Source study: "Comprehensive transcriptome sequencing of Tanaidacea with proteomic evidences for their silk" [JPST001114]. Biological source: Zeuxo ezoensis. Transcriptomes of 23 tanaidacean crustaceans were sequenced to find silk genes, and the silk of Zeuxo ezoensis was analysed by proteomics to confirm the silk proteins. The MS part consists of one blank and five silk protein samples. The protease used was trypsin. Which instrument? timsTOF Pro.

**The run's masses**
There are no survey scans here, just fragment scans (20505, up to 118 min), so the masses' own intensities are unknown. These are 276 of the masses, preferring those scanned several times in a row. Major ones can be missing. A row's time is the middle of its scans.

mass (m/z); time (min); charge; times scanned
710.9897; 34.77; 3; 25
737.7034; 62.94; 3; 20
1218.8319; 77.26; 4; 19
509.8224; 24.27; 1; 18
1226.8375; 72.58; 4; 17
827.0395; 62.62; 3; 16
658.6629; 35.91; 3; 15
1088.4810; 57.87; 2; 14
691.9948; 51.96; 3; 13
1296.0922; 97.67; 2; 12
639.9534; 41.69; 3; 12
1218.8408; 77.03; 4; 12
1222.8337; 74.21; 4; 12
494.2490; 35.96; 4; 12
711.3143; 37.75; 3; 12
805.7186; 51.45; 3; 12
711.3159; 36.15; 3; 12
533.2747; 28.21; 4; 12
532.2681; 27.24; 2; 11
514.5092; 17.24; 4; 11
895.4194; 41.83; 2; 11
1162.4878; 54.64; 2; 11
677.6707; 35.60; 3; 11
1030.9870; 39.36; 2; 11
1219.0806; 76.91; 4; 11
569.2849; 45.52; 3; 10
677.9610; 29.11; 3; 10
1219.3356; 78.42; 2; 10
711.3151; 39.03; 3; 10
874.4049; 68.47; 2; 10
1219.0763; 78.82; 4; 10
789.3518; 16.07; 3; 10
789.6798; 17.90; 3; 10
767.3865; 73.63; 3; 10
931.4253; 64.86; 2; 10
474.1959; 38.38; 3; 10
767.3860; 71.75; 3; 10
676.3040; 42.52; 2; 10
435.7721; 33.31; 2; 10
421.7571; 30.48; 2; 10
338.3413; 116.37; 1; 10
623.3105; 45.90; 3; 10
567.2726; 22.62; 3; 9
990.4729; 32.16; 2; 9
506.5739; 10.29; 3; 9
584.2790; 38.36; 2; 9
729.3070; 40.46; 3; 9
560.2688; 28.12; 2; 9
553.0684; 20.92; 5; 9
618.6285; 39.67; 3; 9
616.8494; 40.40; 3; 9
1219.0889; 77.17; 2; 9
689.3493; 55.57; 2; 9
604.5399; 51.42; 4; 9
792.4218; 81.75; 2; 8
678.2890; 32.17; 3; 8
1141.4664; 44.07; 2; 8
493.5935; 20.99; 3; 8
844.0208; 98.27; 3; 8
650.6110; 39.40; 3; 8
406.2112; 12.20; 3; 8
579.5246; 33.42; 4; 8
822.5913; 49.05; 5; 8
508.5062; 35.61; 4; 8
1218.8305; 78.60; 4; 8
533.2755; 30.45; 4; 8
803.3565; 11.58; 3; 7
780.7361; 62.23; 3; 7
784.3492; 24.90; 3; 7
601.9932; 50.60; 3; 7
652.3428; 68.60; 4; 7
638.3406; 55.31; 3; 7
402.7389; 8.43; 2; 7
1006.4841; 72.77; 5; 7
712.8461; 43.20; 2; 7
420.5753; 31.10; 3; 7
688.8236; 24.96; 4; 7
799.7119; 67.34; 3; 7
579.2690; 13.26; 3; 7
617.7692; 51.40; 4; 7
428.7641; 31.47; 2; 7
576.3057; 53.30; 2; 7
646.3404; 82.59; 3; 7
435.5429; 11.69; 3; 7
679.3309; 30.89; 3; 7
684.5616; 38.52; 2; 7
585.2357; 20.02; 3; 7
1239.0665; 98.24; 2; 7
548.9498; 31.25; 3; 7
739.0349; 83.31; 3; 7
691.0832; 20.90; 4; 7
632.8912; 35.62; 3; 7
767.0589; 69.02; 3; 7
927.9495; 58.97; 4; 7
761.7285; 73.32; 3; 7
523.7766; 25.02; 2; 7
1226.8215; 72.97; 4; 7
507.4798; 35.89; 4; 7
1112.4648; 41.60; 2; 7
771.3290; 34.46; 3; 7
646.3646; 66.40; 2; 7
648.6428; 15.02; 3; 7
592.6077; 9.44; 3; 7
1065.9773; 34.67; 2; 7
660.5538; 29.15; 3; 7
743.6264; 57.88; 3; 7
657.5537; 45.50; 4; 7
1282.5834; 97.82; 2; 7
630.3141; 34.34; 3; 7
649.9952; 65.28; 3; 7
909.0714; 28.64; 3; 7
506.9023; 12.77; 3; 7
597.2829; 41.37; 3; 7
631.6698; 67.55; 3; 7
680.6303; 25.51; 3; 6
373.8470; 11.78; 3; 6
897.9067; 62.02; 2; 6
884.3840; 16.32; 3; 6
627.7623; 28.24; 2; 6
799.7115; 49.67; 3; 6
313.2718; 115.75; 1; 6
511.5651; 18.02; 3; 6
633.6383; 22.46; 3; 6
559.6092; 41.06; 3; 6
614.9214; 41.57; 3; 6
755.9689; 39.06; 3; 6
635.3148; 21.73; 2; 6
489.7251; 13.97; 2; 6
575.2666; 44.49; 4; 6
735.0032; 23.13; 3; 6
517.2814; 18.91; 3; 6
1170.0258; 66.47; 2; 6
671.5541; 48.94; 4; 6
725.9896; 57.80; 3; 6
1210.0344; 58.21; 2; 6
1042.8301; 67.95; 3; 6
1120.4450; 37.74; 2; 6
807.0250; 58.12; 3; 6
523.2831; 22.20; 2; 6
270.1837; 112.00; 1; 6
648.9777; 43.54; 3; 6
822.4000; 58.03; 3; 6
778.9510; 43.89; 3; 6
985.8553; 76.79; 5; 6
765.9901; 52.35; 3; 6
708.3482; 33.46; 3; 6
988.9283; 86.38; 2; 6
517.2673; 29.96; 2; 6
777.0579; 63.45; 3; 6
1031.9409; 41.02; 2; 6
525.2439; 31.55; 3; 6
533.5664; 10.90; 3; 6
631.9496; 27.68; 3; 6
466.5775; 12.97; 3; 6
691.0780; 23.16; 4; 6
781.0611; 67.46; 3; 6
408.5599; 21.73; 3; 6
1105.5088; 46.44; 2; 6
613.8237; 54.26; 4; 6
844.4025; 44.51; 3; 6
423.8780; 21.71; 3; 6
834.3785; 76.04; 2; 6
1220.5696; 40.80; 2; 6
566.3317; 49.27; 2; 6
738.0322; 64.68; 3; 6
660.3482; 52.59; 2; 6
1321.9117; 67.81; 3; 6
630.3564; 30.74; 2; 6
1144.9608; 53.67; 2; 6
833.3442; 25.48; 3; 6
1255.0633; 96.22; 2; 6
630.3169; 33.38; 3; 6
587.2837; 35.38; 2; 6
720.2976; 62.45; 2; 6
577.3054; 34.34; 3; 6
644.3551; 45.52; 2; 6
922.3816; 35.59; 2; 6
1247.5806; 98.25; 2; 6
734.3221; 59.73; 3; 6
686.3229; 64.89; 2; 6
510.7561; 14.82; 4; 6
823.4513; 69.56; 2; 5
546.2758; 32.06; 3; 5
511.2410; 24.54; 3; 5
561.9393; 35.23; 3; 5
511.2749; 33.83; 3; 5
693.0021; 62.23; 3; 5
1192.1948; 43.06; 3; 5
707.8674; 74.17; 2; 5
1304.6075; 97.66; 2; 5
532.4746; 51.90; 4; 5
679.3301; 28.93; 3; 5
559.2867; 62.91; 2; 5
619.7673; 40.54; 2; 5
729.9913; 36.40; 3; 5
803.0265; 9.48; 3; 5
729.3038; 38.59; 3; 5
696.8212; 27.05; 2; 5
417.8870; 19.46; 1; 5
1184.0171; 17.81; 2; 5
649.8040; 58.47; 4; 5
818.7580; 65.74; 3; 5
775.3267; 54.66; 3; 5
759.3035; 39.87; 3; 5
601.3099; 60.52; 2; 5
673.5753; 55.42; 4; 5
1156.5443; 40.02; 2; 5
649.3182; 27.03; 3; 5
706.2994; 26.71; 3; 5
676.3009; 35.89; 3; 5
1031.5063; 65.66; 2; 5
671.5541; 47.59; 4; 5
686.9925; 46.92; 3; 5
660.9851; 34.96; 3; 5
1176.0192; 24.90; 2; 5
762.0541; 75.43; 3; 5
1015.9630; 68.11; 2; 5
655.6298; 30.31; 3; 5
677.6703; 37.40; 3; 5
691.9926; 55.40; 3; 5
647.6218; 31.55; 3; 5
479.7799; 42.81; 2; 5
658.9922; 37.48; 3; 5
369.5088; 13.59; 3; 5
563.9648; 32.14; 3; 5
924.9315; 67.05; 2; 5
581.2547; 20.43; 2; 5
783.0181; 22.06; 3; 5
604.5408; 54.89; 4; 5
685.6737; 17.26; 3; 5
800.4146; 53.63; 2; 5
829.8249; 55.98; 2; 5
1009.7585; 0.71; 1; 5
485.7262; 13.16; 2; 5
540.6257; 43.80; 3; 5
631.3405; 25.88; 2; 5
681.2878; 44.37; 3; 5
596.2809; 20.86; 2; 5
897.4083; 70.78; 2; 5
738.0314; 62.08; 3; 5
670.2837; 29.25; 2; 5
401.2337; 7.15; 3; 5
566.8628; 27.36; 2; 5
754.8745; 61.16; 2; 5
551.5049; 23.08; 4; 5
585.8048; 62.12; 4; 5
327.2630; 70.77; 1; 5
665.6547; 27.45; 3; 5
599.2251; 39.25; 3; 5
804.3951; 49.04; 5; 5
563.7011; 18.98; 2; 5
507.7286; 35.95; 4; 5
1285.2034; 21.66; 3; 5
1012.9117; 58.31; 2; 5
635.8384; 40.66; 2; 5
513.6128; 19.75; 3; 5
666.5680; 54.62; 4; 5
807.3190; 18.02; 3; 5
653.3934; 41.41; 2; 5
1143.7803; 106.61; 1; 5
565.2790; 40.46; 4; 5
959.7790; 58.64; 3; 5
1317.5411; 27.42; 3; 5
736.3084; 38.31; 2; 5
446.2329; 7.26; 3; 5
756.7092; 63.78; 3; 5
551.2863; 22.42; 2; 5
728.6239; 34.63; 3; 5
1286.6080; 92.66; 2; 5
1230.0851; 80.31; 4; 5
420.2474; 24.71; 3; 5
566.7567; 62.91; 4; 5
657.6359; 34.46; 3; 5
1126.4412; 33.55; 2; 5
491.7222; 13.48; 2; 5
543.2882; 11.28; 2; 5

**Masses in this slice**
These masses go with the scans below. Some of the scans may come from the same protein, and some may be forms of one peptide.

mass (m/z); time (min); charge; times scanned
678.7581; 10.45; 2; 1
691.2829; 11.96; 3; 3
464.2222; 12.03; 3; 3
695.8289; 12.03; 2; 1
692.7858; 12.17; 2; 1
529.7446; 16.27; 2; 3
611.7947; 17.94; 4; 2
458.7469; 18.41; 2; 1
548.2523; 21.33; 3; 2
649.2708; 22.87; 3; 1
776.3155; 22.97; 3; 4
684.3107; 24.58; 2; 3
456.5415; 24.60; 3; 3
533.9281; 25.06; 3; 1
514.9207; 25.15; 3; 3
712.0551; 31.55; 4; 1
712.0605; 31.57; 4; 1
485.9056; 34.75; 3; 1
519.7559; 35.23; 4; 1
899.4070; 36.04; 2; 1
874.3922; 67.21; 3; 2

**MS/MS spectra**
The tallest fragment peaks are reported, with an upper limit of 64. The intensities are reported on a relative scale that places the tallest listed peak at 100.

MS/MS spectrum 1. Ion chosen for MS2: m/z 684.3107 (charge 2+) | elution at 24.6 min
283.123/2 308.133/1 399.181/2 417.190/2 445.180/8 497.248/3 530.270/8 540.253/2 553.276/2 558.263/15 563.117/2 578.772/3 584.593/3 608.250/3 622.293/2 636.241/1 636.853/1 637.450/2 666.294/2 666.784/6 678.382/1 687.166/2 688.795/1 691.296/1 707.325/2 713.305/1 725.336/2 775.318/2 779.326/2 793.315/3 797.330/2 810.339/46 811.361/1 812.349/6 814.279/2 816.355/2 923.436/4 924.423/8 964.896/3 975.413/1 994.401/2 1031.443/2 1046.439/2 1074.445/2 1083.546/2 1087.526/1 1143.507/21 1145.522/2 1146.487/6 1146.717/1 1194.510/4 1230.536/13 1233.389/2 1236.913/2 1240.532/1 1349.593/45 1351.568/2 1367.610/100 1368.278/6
Rank 1: HSGYLPC[Carbamidomethyl]GTGYR
Estimated probability: 99%
Next best: -
From: Putative keratin-associated protein (A0A8K1W198, Zeuxo ezoensis)
What each peak is:
mz,ion
553.276,y5+
713.305,y6+ +C[Carbamidomethyl]
810.339,y7+ +P
923.436,y8+ +L
1143.507,y10+ +GY
1230.536,y11+ +S
445.180,b4+
558.263,b5+ +L
793.315,y7-NH3+
540.253,b5-H2O+
797.330,b7-H2O+
399.181,b7-H2O++
530.270,a5+
1367.610,p+

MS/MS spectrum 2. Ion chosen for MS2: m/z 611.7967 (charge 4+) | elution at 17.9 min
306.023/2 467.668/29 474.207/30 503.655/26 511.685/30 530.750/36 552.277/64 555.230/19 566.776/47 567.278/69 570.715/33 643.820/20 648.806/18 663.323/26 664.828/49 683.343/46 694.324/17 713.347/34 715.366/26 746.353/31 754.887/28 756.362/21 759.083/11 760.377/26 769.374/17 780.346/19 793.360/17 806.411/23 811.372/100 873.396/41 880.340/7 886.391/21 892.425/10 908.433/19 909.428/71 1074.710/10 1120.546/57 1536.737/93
Rank 1: YRPGRC[Carbamidomethyl]VGNAPPPNPQGC[Carbamidomethyl]YRK
Estimated probability: 90%
Next best: -
From: Putative keratin-associated protein (A0A8K1W198, Zeuxo ezoensis)
What each peak is:
mz,ion
683.343,y5+
811.372,y6+ +Q
908.433,y7+ +P
552.277,y15+++
530.750,b9++
663.323,b12++ +APP
1536.737,b14+ +PN
648.806,y11-NH3++
760.377,b14-NH3++

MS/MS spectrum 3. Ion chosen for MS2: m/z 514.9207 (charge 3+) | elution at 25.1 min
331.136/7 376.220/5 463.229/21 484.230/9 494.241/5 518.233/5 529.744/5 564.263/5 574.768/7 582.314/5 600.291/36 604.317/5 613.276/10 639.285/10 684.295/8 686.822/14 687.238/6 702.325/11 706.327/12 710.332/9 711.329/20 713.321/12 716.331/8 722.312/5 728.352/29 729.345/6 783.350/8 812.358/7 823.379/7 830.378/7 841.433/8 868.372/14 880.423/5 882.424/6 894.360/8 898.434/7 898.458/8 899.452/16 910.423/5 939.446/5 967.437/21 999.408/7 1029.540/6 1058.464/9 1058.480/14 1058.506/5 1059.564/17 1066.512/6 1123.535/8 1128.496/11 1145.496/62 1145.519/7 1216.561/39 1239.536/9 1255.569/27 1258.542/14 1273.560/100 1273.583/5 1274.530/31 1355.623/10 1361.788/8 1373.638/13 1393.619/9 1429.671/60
Rank 1: LGVGASC[Carbamidomethyl]GIQHGVC[Carbamidomethyl]K
Estimated probability: 99%
Next best: -
From: Putative keratin-associated protein (A0A8K1W198, Zeuxo ezoensis)
What each peak is:
mz,ion
463.229,y4+
600.291,y5+ +H
728.352,y6+ +Q
841.433,y7+ +I
898.458,y8+ +G
1058.480,y9+ +C[Carbamidomethyl]
529.744,y9++
1145.519,y10+ +S
1216.561,y11+ +A
1273.583,y12+ +G
686.822,y13++ +V
1429.671,y14+ +G
702.325,b8+
711.329,y6-NH3+
1128.496,y10-NH3+
564.263,y10-H2O++
1255.569,y12-H2O+
1355.623,y13-NH3+
706.327,y14-H2O++

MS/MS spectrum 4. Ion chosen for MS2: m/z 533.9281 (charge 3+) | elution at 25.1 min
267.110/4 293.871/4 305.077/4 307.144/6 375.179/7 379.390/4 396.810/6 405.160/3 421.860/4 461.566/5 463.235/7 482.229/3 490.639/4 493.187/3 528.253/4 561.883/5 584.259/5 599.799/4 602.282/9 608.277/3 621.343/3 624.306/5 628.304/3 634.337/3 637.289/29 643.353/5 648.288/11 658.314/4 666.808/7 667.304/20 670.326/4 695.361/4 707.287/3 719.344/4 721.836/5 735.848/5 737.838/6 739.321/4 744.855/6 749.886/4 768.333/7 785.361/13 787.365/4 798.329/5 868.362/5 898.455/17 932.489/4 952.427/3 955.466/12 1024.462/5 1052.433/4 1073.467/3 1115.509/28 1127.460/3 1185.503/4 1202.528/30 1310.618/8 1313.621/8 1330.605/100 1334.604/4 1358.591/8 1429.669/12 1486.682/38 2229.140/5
Against scan 3, the neutral mass is about 57.02 Da heavier. Shared peaks include that scan's y4+. Shifted by that mass: that scan's y6+ to 785.361, y7+ to 898.455, y8+ to 955.466, y9+ to 1115.509, y10+ to 1202.528.
Rank 1: LGVGASC[Carbamidomethyl]GIQH[Carbamidomethyl]GVC[Carbamidomethyl]K
Estimated probability: 75%
Next best: -
From: Putative keratin-associated protein (A0A8K1W198, Zeuxo ezoensis), if the peptide is right
What each peak is:
mz,ion
307.144,y2+ +C[Carbamidomethyl]K
463.235,y4+ +GV
785.361,y6+ +QH[Carbamidomethyl]
898.455,y7+ +I
955.466,y8+ +G
1115.509,y9+ +C[Carbamidomethyl]
1202.528,y10+ +S
637.289,y11++ +A
1330.605,y12+ +G
1429.669,y13+ +V
1486.682,y14+ +G
768.333,y6-NH3+
1185.503,y10-NH3+
528.253,p-NH3+++

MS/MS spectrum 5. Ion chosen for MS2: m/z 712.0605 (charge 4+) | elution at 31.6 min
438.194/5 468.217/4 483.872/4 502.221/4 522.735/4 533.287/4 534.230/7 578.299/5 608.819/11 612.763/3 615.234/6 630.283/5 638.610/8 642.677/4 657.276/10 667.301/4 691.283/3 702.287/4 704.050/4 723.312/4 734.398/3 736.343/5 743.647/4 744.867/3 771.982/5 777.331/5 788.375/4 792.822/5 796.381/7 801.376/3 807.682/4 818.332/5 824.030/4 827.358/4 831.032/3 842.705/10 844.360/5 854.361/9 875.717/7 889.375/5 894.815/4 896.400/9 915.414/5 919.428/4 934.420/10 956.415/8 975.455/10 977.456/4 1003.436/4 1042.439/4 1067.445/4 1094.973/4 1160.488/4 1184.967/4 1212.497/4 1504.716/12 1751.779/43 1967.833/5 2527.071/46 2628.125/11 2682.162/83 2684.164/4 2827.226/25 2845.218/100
Rank 1: YGVGRSPC[Carbamidomethyl]GC[Carbamidomethyl]C[Carbamidomethyl]SQC[Carbamidomethyl]LKGPNETC[Carbamidomethyl]GLK
Estimated probability: 90%
Next best: -
From: Putative keratin-associated protein (A0A8K1W198, Zeuxo ezoensis)
What each peak is:
mz,ion
578.299,y5+
975.455,y9+
608.819,y11++ +LK
1504.716,y13+ +QC[Carbamidomethyl]
796.381,y14++ +S
1751.779,y15+ +C[Carbamidomethyl]
956.415,y16++ +C[Carbamidomethyl]
842.705,y22+++
875.717,y23+++ +V
2682.162,y24+ +G
533.287,b5+
934.420,b9+
2845.218,p+

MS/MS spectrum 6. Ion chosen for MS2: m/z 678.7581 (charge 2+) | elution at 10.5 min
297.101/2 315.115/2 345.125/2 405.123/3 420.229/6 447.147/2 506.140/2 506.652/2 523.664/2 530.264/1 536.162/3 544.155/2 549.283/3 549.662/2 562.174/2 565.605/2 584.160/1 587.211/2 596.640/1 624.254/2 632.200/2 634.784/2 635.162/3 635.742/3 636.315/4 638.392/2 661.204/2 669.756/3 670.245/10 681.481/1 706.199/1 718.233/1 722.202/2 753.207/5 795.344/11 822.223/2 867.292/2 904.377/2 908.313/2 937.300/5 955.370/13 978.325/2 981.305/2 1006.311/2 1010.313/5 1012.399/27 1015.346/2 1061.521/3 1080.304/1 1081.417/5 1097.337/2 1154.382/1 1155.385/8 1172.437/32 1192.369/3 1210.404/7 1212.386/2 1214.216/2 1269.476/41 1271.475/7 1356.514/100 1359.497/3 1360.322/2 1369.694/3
Rank 1: SPC[Carbamidomethyl]GC[Carbamidomethyl]C[Carbamidomethyl]SQC[Carbamidomethyl]LK
Estimated probability: 99%
Next best: -
From: Putative keratin-associated protein (A0A8K1W198, Zeuxo ezoensis)
What each peak is:
mz,ion
420.229,y3+ +C[Carbamidomethyl]LK
795.344,y6+ +C[Carbamidomethyl]SQ
955.370,y7+ +C[Carbamidomethyl]
1012.399,y8+ +G
1172.437,y9+ +C[Carbamidomethyl]
1269.476,y10+ +P
345.125,b3+ +SPC[Carbamidomethyl]
562.174,b5+ +GC[Carbamidomethyl]
722.202,b6+ +C[Carbamidomethyl]
937.300,b8+ +SQ
1097.337,b9+ +C[Carbamidomethyl]
1210.404,b10+ +L
1155.385,y9-NH3+
544.155,b5-H2O+
1080.304,b9-NH3+
669.756,p-H2O++
670.245,p-NH3++
1356.514,p+
536.162,C[Carbamidomethyl]C[Carbamidomethyl]SQ internal

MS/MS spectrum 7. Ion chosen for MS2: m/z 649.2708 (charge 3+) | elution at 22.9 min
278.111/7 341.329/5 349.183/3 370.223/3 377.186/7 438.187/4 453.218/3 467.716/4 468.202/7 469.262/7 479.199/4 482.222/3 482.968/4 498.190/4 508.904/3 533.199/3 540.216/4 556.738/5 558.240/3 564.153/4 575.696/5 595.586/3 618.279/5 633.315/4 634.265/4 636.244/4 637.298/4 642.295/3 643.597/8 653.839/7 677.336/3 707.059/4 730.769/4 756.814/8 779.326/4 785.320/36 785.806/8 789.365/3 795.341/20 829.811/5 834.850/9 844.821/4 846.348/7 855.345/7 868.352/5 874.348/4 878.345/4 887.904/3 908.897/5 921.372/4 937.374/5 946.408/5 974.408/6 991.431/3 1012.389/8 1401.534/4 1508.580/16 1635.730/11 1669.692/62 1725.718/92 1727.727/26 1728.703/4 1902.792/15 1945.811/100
Rank 1: [Carbamidomethyl]-YGVGRSPC[Carbamidomethyl]GC[Carbamidomethyl]C[Carbamidomethyl]SQC[Carbamidomethyl]LK
Estimated probability: 85%
Next best: -
From: Putative keratin-associated protein (A0A8K1W198, Zeuxo ezoensis)
What each peak is:
mz,ion
795.341,y6+
1012.389,y8+ +GC[Carbamidomethyl]
756.814,y12++
785.320,y13++ +G
834.850,y14++ +V
1725.718,y15+ +G
278.111,b2+ +[Carbamidomethyl]-YG
377.186,b3+ +V
677.336,b6+ +GRS
467.716,b8++ +PC[Carbamidomethyl]
991.431,b9+ +G
618.279,y5-NH3+
937.374,y7-H2O+
498.190,y8-NH3++
974.408,b9-NH3+
1508.580,b13-H2O+
349.183,a3+
643.597,p-NH3+++
1945.811,p+

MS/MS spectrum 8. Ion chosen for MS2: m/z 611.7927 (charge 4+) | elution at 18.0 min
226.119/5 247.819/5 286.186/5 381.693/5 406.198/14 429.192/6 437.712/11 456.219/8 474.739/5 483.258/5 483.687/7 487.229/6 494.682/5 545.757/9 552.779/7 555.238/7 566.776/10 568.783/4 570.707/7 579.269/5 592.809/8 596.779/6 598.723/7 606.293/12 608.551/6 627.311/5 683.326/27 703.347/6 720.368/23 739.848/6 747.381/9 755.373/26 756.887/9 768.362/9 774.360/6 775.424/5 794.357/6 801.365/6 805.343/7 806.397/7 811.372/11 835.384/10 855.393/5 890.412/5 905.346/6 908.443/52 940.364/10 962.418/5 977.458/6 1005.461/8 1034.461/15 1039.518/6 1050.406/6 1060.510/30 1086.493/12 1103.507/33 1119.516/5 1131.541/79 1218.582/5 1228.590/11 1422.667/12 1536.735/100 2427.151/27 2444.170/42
The same precursor as scan 2 and at about the same time. Recurring here: scan 2's b14+, y6+ and y7+.
Rank 1: YRPGRC[Carbamidomethyl]VGNAPPPNPQGC[Carbamidomethyl]YRK
Estimated probability: 90%
Next best: -
From: Putative keratin-associated protein (A0A8K1W198, Zeuxo ezoensis)
What each peak is:
mz,ion
683.326,y5+
811.372,y6+ +Q
406.198,y6++
908.443,y7+ +P
1119.516,y9+ +PN
1060.510,b9+
1131.541,b10+ +A
1228.590,b11+ +P
1536.735,b14+ +PPN
286.186,y2-NH3+
794.357,y6-NH3+
1005.461,y8-NH3+
977.458,y17-NH3++
606.293,b11-NH3++
703.347,b13-NH3++
2444.170,p+
226.119,PQ internal

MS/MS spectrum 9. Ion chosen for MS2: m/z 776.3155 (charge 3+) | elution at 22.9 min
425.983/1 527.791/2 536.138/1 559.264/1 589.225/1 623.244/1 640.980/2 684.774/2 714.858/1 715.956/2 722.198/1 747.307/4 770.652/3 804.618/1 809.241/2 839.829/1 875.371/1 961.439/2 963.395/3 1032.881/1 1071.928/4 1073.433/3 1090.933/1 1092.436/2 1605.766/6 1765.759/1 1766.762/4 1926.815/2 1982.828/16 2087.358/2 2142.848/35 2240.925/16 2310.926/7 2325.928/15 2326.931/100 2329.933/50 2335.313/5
Rank 1: SPC[Carbamidomethyl]GC[Carbamidomethyl]C[Carbamidomethyl]SQC[Carbamidomethyl]LRGPNETC[Carbamidomethyl]GVK
Estimated probability: 90%
Next best: -
From: Putative keratin-associated protein (A0A8K1W198, Zeuxo ezoensis)
What each peak is:
mz,ion
961.439,y9+
559.264,y10++ +R
1605.766,y14+
1765.759,y15+ +C[Carbamidomethyl]
963.395,y16++ +C[Carbamidomethyl]
1982.828,y17+ +G
2142.848,y18+ +C[Carbamidomethyl]
1071.928,y18++
747.307,y19+++ +P
722.198,b6+
809.241,b7+ +S
1090.933,b19++
1032.881,b18-NH3++
770.652,p-NH3+++
2326.931,p+

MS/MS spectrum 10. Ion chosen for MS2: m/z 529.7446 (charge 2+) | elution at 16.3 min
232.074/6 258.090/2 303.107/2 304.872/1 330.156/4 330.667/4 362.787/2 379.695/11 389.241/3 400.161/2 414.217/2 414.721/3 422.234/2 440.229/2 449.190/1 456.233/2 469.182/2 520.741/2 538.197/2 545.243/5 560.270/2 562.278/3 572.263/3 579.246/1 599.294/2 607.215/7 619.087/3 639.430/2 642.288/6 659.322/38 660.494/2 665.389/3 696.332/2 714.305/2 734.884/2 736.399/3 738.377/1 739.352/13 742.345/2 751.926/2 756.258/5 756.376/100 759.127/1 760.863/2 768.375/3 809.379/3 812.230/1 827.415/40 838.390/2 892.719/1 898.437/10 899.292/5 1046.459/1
Rank 1: C[Carbamidomethyl]AAPPINC[Carbamidomethyl]R
Estimated probability: 99%
Next best: -
From: Putative keratin-associated protein (A0A8K1W198, Zeuxo ezoensis)
What each peak is:
mz,ion
449.190,y3+ +NC[Carbamidomethyl]R
562.278,y4+ +I
659.322,y5+ +P
756.376,y6+ +P
827.415,y7+ +A
414.217,y7++
898.437,y8+ +A
232.074,b2+ +C[Carbamidomethyl]A
303.107,b3+ +A
400.161,b4+ +P
545.243,y4-NH3+
642.288,y5-NH3+
739.352,y6-NH3+
520.741,p-H2O++
422.234,PPIN internal

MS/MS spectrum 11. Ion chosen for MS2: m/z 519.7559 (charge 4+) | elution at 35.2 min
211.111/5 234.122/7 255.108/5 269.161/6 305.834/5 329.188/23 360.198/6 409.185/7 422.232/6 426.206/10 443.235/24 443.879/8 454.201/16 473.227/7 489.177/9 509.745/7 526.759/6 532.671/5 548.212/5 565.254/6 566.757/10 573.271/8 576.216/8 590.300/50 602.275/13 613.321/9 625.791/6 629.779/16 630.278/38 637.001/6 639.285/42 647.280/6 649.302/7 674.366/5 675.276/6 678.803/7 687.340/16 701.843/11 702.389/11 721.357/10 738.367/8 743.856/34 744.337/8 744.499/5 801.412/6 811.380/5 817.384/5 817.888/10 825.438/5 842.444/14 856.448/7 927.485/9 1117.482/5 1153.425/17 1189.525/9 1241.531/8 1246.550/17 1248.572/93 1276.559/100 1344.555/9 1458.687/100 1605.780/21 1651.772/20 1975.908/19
Rank 1: C[Carbamidomethyl]RGDSVSVRDGSPIFNPGR
Estimated probability: 90%
Next best: -
From: Putative keratin-associated protein (A0A8K1W198, Zeuxo ezoensis)
What each peak is:
mz,ion
329.188,y3+ +PGR
443.235,y4+ +N
590.300,y5+ +F
489.177,b4+
576.216,b5+ +S
675.276,b6+ +V
566.757,b10++
1189.525,b11+ +G
1276.559,b12+ +S
743.856,b14++ +PI
817.384,b15++ +F
426.206,y4-NH3+
573.271,y5-NH3+
629.779,b12-H2O++
630.278,b12-NH3++
678.803,b13-NH3++
1248.572,a12+
817.888,b15++ isotope

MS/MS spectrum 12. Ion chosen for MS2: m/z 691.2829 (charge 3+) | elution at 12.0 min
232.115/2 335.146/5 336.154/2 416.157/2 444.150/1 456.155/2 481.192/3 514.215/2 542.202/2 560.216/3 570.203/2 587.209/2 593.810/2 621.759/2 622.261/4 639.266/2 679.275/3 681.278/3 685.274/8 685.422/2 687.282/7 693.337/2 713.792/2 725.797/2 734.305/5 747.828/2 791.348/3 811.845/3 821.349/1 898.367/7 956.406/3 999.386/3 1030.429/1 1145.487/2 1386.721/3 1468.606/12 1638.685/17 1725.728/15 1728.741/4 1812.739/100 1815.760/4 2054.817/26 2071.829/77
Rank 1: C[Carbamidomethyl]VSSGNPQGC[Carbamidomethyl]YRQQDC[Carbamidomethyl]R
Estimated probability: 99%
Next best: -
From: Putative keratin-associated protein (A0A8K1W198, Zeuxo ezoensis)
What each peak is:
mz,ion
335.146,y2+ +C[Carbamidomethyl]R
621.759,y9++
734.305,y11++ +PQ
791.348,y12++ +N
1638.685,y13+ +G
1725.728,y14+ +S
1812.739,y15+ +S
956.406,y16++ +V
747.828,b13++
811.845,b14++ +Q
560.216,y4-H2O+
725.797,y11-NH3++
898.367,y15-NH3++
416.157,b4-H2O+
232.115,a2+
685.274,p-H2O+++

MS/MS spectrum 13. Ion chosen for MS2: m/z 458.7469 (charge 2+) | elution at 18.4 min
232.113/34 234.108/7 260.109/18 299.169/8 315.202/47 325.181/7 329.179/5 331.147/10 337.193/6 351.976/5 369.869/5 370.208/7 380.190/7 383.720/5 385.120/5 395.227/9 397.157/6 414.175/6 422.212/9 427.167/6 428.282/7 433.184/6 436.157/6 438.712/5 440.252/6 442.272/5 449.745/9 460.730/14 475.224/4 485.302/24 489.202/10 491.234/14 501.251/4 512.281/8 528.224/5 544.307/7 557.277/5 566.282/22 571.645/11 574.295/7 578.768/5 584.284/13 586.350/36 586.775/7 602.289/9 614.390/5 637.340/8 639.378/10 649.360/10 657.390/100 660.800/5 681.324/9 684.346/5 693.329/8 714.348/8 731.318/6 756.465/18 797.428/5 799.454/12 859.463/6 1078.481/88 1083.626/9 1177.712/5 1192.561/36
Rank 1: C[Carbamidomethyl]VATGIPAK
Estimated probability: 99%
Next best: -
From: Putative keratin-associated protein (A0A8K1W198, Zeuxo ezoensis)
What each peak is:
mz,ion
315.202,y3+ +PAK
428.282,y4+ +I
485.302,y5+ +G
586.350,y6+ +T
657.390,y7+ +A
756.465,y8+ +V
260.109,b2+ +C[Carbamidomethyl]V
331.147,b3+ +A
602.289,b6+ +TGI
639.378,y7-H2O+
414.175,b4-H2O+
584.284,b6-H2O+
232.113,a2+
574.295,a6+
449.745,p-H2O++
329.179,VATG internal

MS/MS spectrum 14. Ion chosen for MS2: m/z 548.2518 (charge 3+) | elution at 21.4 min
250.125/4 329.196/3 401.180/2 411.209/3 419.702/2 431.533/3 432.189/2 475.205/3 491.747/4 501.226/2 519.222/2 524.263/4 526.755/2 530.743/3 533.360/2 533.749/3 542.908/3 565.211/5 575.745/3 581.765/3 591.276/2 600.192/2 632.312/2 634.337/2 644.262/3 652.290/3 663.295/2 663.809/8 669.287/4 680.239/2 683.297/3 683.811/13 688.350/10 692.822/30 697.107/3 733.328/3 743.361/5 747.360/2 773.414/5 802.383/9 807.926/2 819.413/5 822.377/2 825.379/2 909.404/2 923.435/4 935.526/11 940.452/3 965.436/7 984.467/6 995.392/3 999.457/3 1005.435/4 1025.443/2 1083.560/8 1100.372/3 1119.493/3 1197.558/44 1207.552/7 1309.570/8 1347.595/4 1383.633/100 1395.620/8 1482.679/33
Rank 1: C[Carbamidomethyl]VGENTYNGYRPGR
Estimated probability: 99%
Next best: -
From: Putative keratin-associated protein (A0A8K1W198, Zeuxo ezoensis)
What each peak is:
mz,ion
329.196,y3+ +PGR
819.413,y7+
491.747,y8++ +Y
1197.558,y10+ +NT
663.809,y11++ +E
1383.633,y12+ +G
1482.679,y13+ +V
995.392,b9+
688.350,y6-NH3+
802.383,y7-NH3+
965.436,y8-NH3+
533.749,y9-NH3++
1309.570,y11-NH3+
683.811,y12-NH3++
733.328,y13-NH3++

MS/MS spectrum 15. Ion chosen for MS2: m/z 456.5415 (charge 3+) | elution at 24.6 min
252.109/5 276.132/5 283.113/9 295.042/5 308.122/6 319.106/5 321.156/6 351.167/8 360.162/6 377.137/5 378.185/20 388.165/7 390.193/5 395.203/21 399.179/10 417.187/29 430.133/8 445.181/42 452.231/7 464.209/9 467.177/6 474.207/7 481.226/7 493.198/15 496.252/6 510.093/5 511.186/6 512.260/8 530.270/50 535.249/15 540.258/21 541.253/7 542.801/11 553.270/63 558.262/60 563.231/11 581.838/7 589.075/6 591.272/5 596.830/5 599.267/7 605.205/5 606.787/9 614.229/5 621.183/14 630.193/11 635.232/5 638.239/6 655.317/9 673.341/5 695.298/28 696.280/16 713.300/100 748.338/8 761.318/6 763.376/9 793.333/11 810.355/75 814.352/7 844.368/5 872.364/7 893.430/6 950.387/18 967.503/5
Same neutral mass as scan 1, at another charge and at about the same time. Recurring here: that scan's b4+, b5+, y5+, y6+ and y7+.
Rank 1: HSGYLPC[Carbamidomethyl]GTGYR
Estimated probability: 99%
Next best: -
From: Putative keratin-associated protein (A0A8K1W198, Zeuxo ezoensis)
What each peak is:
mz,ion
395.203,y3+ +GYR
496.252,y4+ +T
553.270,y5+ +G
713.300,y6+ +C[Carbamidomethyl]
810.355,y7+ +P
445.181,b4+
558.262,b5+ +L
655.317,b6+ +P
872.364,b8+ +C[Carbamidomethyl]G
321.156,y2-NH3+
695.298,y6-H2O+
696.280,y6-NH3+
793.333,y7-NH3+
535.249,y9-NH3++
540.258,b5-H2O+
399.179,b7-H2O++
417.187,a4+
530.270,a5+
844.368,a8+
308.122,SGY internal
319.106,C[Carbamidomethyl]GT internal

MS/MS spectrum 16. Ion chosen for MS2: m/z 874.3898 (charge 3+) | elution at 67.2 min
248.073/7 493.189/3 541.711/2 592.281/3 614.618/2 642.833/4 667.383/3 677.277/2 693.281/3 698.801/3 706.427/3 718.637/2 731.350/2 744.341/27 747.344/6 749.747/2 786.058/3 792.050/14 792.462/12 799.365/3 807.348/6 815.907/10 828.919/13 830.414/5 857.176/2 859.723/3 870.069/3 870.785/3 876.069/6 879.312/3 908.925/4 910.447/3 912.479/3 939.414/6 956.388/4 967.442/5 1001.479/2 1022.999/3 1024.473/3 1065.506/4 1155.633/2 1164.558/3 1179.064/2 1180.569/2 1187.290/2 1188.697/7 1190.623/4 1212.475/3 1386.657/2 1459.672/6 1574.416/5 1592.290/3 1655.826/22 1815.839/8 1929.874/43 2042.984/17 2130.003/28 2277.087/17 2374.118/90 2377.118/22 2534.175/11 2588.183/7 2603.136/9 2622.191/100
Rank 1: SC[Carbamidomethyl]PFSLNC[Carbamidomethyl]PVYIRAPDPPTGC[Carbamidomethyl]GR
Estimated probability: 90%
Next best: -
From: Putative keratin-associated protein (A0A8K1W198, Zeuxo ezoensis)
What each peak is:
mz,ion
744.341,y7+
592.281,y11++
1459.672,y13+ +YI
1655.826,y15+ +PV
1815.839,y16+ +C[Carbamidomethyl]
1929.874,y17+ +N
2042.984,y18+ +L
2130.003,y19+ +S
1065.506,y19++
2277.087,y20+ +F
2374.118,y21+ +P
792.050,y21+++
2534.175,y22+ +C[Carbamidomethyl]
248.073,b2+ +SC[Carbamidomethyl]
939.414,y9-NH3+
1179.064,y21-NH3++

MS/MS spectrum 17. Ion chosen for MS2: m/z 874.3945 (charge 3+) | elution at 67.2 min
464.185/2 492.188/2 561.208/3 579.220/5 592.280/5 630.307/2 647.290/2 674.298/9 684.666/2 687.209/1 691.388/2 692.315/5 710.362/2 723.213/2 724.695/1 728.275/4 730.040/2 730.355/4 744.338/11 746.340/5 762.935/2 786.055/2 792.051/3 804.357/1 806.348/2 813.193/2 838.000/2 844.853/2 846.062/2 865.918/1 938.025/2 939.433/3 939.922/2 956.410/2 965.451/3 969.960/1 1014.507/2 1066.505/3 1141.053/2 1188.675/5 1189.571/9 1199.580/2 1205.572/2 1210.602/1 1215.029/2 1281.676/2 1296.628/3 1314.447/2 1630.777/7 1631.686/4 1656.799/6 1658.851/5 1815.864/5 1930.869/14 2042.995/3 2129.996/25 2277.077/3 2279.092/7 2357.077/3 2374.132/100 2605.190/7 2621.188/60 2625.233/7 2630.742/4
The same precursor as scan 16 and at about the same time. Shared peaks include scan 16's y7+, y11++, y16+, y18+, y19+, y20+, y21+ and y21+++.
Rank 1: SC[Carbamidomethyl]PFSLNC[Carbamidomethyl]PVYIRAPDPPTGC[Carbamidomethyl]GR
Estimated probability: 99%
Next best: -
From: Putative keratin-associated protein (A0A8K1W198, Zeuxo ezoensis)
What each peak is:
mz,ion
647.290,y6+
744.338,y7+ +P
956.410,y9+ +PD
592.280,y11++ +RA
1296.628,y12+ +I
730.355,y13++ +Y
1815.864,y16+ +C[Carbamidomethyl]PV
965.451,y17++ +N
2042.995,y18+ +L
2129.996,y19+ +S
2277.077,y20+ +F
2374.132,y21+ +P
792.051,y21+++
492.188,b4+
579.220,b5+ +S
692.315,b6+ +L
806.348,b7+ +N
939.433,b16++
2357.077,y21-NH3+
561.208,b5-H2O+
674.298,b6-H2O+
1215.029,b22-H2O++
2621.188,p+

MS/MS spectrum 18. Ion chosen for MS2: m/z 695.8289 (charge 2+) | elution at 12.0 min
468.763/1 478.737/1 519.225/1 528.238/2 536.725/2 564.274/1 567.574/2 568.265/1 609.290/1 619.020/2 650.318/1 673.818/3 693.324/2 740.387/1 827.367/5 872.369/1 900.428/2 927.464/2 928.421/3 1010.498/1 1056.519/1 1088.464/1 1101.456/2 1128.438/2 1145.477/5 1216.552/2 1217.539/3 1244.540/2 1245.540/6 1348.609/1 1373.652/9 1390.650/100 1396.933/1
Rank 1: C[Carbamidomethyl]LRGPNETC[Carbamidomethyl]GVK
Estimated probability: 90%
Next best: -
From: Putative keratin-associated protein (A0A8K1W198, Zeuxo ezoensis)
What each peak is:
mz,ion
564.274,y5+
693.324,y6+ +E
827.367,b7+
928.421,b8+ +T
1088.464,b9+ +C[Carbamidomethyl]
1145.477,b10+ +G
1244.540,b11+ +V
1128.438,b10-NH3+
900.428,a8+
1216.552,a11+
1390.650,p+

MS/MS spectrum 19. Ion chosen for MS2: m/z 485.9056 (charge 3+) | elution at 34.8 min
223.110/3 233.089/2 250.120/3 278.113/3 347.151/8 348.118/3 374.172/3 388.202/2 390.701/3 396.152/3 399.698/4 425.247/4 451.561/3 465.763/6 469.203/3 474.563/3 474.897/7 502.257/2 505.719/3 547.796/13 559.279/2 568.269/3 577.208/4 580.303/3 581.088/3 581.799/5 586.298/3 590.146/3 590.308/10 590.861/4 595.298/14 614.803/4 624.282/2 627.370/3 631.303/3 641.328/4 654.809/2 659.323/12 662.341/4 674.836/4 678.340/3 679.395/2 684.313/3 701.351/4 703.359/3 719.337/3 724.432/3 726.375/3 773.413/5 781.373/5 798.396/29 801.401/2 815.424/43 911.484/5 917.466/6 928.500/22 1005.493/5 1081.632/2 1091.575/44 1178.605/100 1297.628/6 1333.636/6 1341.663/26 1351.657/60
Rank 1: NYSYIPC[Carbamidomethyl]GRGLR
Estimated probability: 90%
Next best: -
From: Putative keratin-associated protein (A0A8K1W198, Zeuxo ezoensis)
What each peak is:
mz,ion
815.424,y7+
928.500,y8+ +I
1091.575,y9+ +Y
1178.605,y10+ +S
1341.663,y11+ +Y
278.113,b2+ +NY
701.351,y6-NH3+
798.396,y7-NH3+
399.698,y7-NH3++
911.484,y8-NH3+
662.341,y11-H2O++
348.118,b3-NH3+
250.120,a2+

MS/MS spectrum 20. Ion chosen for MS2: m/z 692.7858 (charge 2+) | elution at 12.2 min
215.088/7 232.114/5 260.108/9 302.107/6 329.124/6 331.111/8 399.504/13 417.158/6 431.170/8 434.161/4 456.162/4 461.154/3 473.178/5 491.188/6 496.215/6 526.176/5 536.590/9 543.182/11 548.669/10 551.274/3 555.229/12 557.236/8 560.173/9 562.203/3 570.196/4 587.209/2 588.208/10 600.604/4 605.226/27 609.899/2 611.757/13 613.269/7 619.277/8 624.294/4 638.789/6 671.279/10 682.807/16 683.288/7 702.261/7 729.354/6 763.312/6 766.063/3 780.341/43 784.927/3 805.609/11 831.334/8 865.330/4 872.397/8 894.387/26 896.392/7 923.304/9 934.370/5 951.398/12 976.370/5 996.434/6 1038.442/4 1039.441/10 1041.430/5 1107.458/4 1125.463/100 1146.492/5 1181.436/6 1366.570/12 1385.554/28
Compared with scan 12, the neutral mass is about 687.27 Da lighter. Shifted by that mass: scan 12's y13+ to 951.398 (y8+ here), y14+ to 1038.442 (y9+ here), y15+ to 1125.463 (y10+ here).
Rank 1: C[Carbamidomethyl]VSSGNPQGC[Carbamidomethyl]YR
Estimated probability: 99%
Next best: -
From: Putative keratin-associated protein (A0A8K1W198, Zeuxo ezoensis)
What each peak is:
mz,ion
555.229,y4+
683.288,y5+ +Q
780.341,y6+ +P
894.387,y7+ +N
951.398,y8+ +G
1038.442,y9+ +S
1125.463,y10+ +S
260.108,b2+ +C[Carbamidomethyl]V
434.161,b4+ +SS
491.188,b5+ +G
605.226,b6+ +N
763.312,y6-NH3+
934.370,y8-NH3+
1107.458,y10-H2O+
329.124,b3-H2O+
473.178,b5-H2O+
587.209,b6-H2O+
588.208,b6-NH3+
232.114,a2+

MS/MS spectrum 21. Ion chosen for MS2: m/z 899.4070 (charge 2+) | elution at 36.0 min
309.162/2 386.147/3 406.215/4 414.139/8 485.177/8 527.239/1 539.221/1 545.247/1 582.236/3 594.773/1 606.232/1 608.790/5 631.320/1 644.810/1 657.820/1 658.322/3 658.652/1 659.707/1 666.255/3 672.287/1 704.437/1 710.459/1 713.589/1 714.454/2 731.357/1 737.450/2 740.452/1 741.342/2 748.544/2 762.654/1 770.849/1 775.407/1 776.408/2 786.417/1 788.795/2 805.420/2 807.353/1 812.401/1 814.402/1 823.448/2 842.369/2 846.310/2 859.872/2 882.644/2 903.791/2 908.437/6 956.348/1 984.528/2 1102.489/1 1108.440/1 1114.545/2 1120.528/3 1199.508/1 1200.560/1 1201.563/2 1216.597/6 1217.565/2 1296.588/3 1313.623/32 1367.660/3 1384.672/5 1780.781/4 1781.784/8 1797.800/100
Rank 1: C[Carbamidomethyl]VGN[Ammonia-loss]APPPNPQGC[Carbamidomethyl]YRK
Estimated probability: 40%
Next best: -
From: Putative keratin-associated protein (A0A8K1W198, Zeuxo ezoensis), if the peptide is right
What each peak is:
mz,ion
908.437,y7+
1216.597,y10+ +PPN
608.790,y10++
1313.623,y11+ +P
1384.672,y12+ +A
741.342,y13++ +N[Ammonia-loss]
414.139,b4+
485.177,b5+ +A
582.236,b6+ +P
1102.489,y9-NH3+
1296.588,y11-NH3+
1367.660,y12-NH3+
386.147,a4+
1797.800,p+
606.232,PQGC[Carbamidomethyl]Y internal

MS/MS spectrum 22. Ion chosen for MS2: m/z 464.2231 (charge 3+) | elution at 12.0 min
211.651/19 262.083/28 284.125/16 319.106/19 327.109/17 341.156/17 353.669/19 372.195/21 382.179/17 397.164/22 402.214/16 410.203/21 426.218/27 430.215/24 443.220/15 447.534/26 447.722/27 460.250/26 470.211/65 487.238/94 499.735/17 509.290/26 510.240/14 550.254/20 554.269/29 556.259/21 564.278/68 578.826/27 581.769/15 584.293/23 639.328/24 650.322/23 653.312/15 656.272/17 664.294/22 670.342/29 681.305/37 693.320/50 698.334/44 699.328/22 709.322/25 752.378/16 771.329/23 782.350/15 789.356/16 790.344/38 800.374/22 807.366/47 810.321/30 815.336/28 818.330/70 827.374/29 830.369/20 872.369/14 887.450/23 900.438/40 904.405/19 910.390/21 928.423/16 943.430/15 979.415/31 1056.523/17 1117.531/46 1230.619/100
The same neutral mass as scan 18, in a different charge state and at about the same time. The peaks in common include that scan's b7+, b8+, y5+ and y6+.
Rank 1: C[Carbamidomethyl]LRGPNETC[Carbamidomethyl]GVK
Estimated probability: 99%
Next best: -
From: Putative keratin-associated protein (A0A8K1W198, Zeuxo ezoensis)
What each peak is:
mz,ion
564.278,y5+
693.320,y6+ +E
807.366,y7+ +N
904.405,y8+ +P
1117.531,y10+ +RG
1230.619,y11+ +L
430.215,b3+ +C[Carbamidomethyl]LR
487.238,b4+ +G
584.293,b5+ +P
698.334,b6+ +N
827.374,b7+ +E
928.423,b8+ +T
789.356,y7-H2O+
790.344,y7-NH3+
943.430,y9-H2O+
550.254,y10-H2O++
470.211,b4-NH3+
681.305,b6-NH3+
341.156,b6-NH3++
670.342,a6+
262.083,TC[Carbamidomethyl] internal
319.106,TC[Carbamidomethyl]G internal

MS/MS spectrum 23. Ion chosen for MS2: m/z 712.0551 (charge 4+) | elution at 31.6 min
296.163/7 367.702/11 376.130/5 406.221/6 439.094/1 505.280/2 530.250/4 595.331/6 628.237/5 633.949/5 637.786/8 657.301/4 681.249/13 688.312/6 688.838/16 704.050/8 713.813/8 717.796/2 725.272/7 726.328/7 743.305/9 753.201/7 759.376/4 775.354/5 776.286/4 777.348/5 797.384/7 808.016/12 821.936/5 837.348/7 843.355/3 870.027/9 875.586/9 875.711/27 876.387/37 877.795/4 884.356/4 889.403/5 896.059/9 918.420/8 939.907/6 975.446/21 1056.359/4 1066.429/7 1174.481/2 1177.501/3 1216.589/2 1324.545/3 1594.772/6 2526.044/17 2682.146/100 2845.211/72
The same precursor as scan 5 and at about the same time. Recurring here: that scan's y9+, y23+++ and y24+.
Rank 1: YGVGRSPC[Carbamidomethyl]GC[Carbamidomethyl]C[Carbamidomethyl]SQC[Carbamidomethyl]LKGPNETC[Carbamidomethyl]GLK
Estimated probability: 90%
Next best: -
From: Putative keratin-associated protein (A0A8K1W198, Zeuxo ezoensis)
What each peak is:
mz,ion
918.420,y8+
975.446,y9+ +G
688.838,y12++ +C[Carbamidomethyl]LK
876.387,y15++ +C[Carbamidomethyl]SQ
2526.044,y22+
875.711,y23+++ +V
2682.146,y24+ +G
2845.211,p+

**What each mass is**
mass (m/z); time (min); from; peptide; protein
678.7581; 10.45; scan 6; SPC[Carbamidomethyl]GC[Carbamidomethyl]C[Carbamidomethyl]SQC[Carbamidomethyl]LK; Putative keratin-associated protein (A0A8K1W198)
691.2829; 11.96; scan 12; C[Carbamidomethyl]VSSGNPQGC[Carbamidomethyl]YRQQDC[Carbamidomethyl]R; Putative keratin-associated protein (A0A8K1W198)
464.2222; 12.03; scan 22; C[Carbamidomethyl]LRGPNETC[Carbamidomethyl]GVK; Putative keratin-associated protein (A0A8K1W198)
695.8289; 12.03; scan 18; C[Carbamidomethyl]LRGPNETC[Carbamidomethyl]GVK; Putative keratin-associated protein (A0A8K1W198)
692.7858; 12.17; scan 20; C[Carbamidomethyl]VSSGNPQGC[Carbamidomethyl]YR; Putative keratin-associated protein (A0A8K1W198)
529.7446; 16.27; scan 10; C[Carbamidomethyl]AAPPINC[Carbamidomethyl]R; Putative keratin-associated protein (A0A8K1W198)
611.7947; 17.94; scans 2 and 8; YRPGRC[Carbamidomethyl]VGNAPPPNPQGC[Carbamidomethyl]YRK; Putative keratin-associated protein (A0A8K1W198)
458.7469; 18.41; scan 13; C[Carbamidomethyl]VATGIPAK; Putative keratin-associated protein (A0A8K1W198)
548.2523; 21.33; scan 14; C[Carbamidomethyl]VGENTYNGYRPGR; Putative keratin-associated protein (A0A8K1W198)
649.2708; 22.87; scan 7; [Carbamidomethyl]-YGVGRSPC[Carbamidomethyl]GC[Carbamidomethyl]C[Carbamidomethyl]SQC[Carbamidomethyl]LK; Putative keratin-associated protein (A0A8K1W198)
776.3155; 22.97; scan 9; SPC[Carbamidomethyl]GC[Carbamidomethyl]C[Carbamidomethyl]SQC[Carbamidomethyl]LRGPNETC[Carbamidomethyl]GVK; Putative keratin-associated protein (A0A8K1W198)
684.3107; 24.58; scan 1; HSGYLPC[Carbamidomethyl]GTGYR; Putative keratin-associated protein (A0A8K1W198)
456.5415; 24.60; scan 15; HSGYLPC[Carbamidomethyl]GTGYR; Putative keratin-associated protein (A0A8K1W198)
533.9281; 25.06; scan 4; LGVGASC[Carbamidomethyl]GIQH[Carbamidomethyl]GVC[Carbamidomethyl]K (uncertain); Putative keratin-associated protein (A0A8K1W198), if the peptide is right
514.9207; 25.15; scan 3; LGVGASC[Carbamidomethyl]GIQHGVC[Carbamidomethyl]K; Putative keratin-associated protein (A0A8K1W198)
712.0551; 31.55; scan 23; YGVGRSPC[Carbamidomethyl]GC[Carbamidomethyl]C[Carbamidomethyl]SQC[Carbamidomethyl]LKGPNETC[Carbamidomethyl]GLK; Putative keratin-associated protein (A0A8K1W198)
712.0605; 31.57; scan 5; YGVGRSPC[Carbamidomethyl]GC[Carbamidomethyl]C[Carbamidomethyl]SQC[Carbamidomethyl]LKGPNETC[Carbamidomethyl]GLK; Putative keratin-associated protein (A0A8K1W198)
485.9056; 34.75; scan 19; NYSYIPC[Carbamidomethyl]GRGLR; Putative keratin-associated protein (A0A8K1W198)
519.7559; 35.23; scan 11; C[Carbamidomethyl]RGDSVSVRDGSPIFNPGR; Putative keratin-associated protein (A0A8K1W198)
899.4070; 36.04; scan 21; C[Carbamidomethyl]VGN[Ammonia-loss]APPPNPQGC[Carbamidomethyl]YRK (only a guess); Putative keratin-associated protein (A0A8K1W198), if the peptide is right
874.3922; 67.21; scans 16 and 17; SC[Carbamidomethyl]PFSLNC[Carbamidomethyl]PVYIRAPDPPTGC[Carbamidomethyl]GR; Putative keratin-associated protein (A0A8K1W198)

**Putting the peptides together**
- Scans 1, 2, 3, 5, 6, 7, 8, 9, 10, 11, 12, 13, 14, 15, 16, 17, 18, 19, 20, 22 and 23: 16 peptides of Putative keratin-associated protein (A0A8K1W198, Zeuxo ezoensis). These scans cover residues 216-230, 235-270, 274-319, 329-349 and 371-448 of its 633 residues. Scans 4 and 21 may belong here too.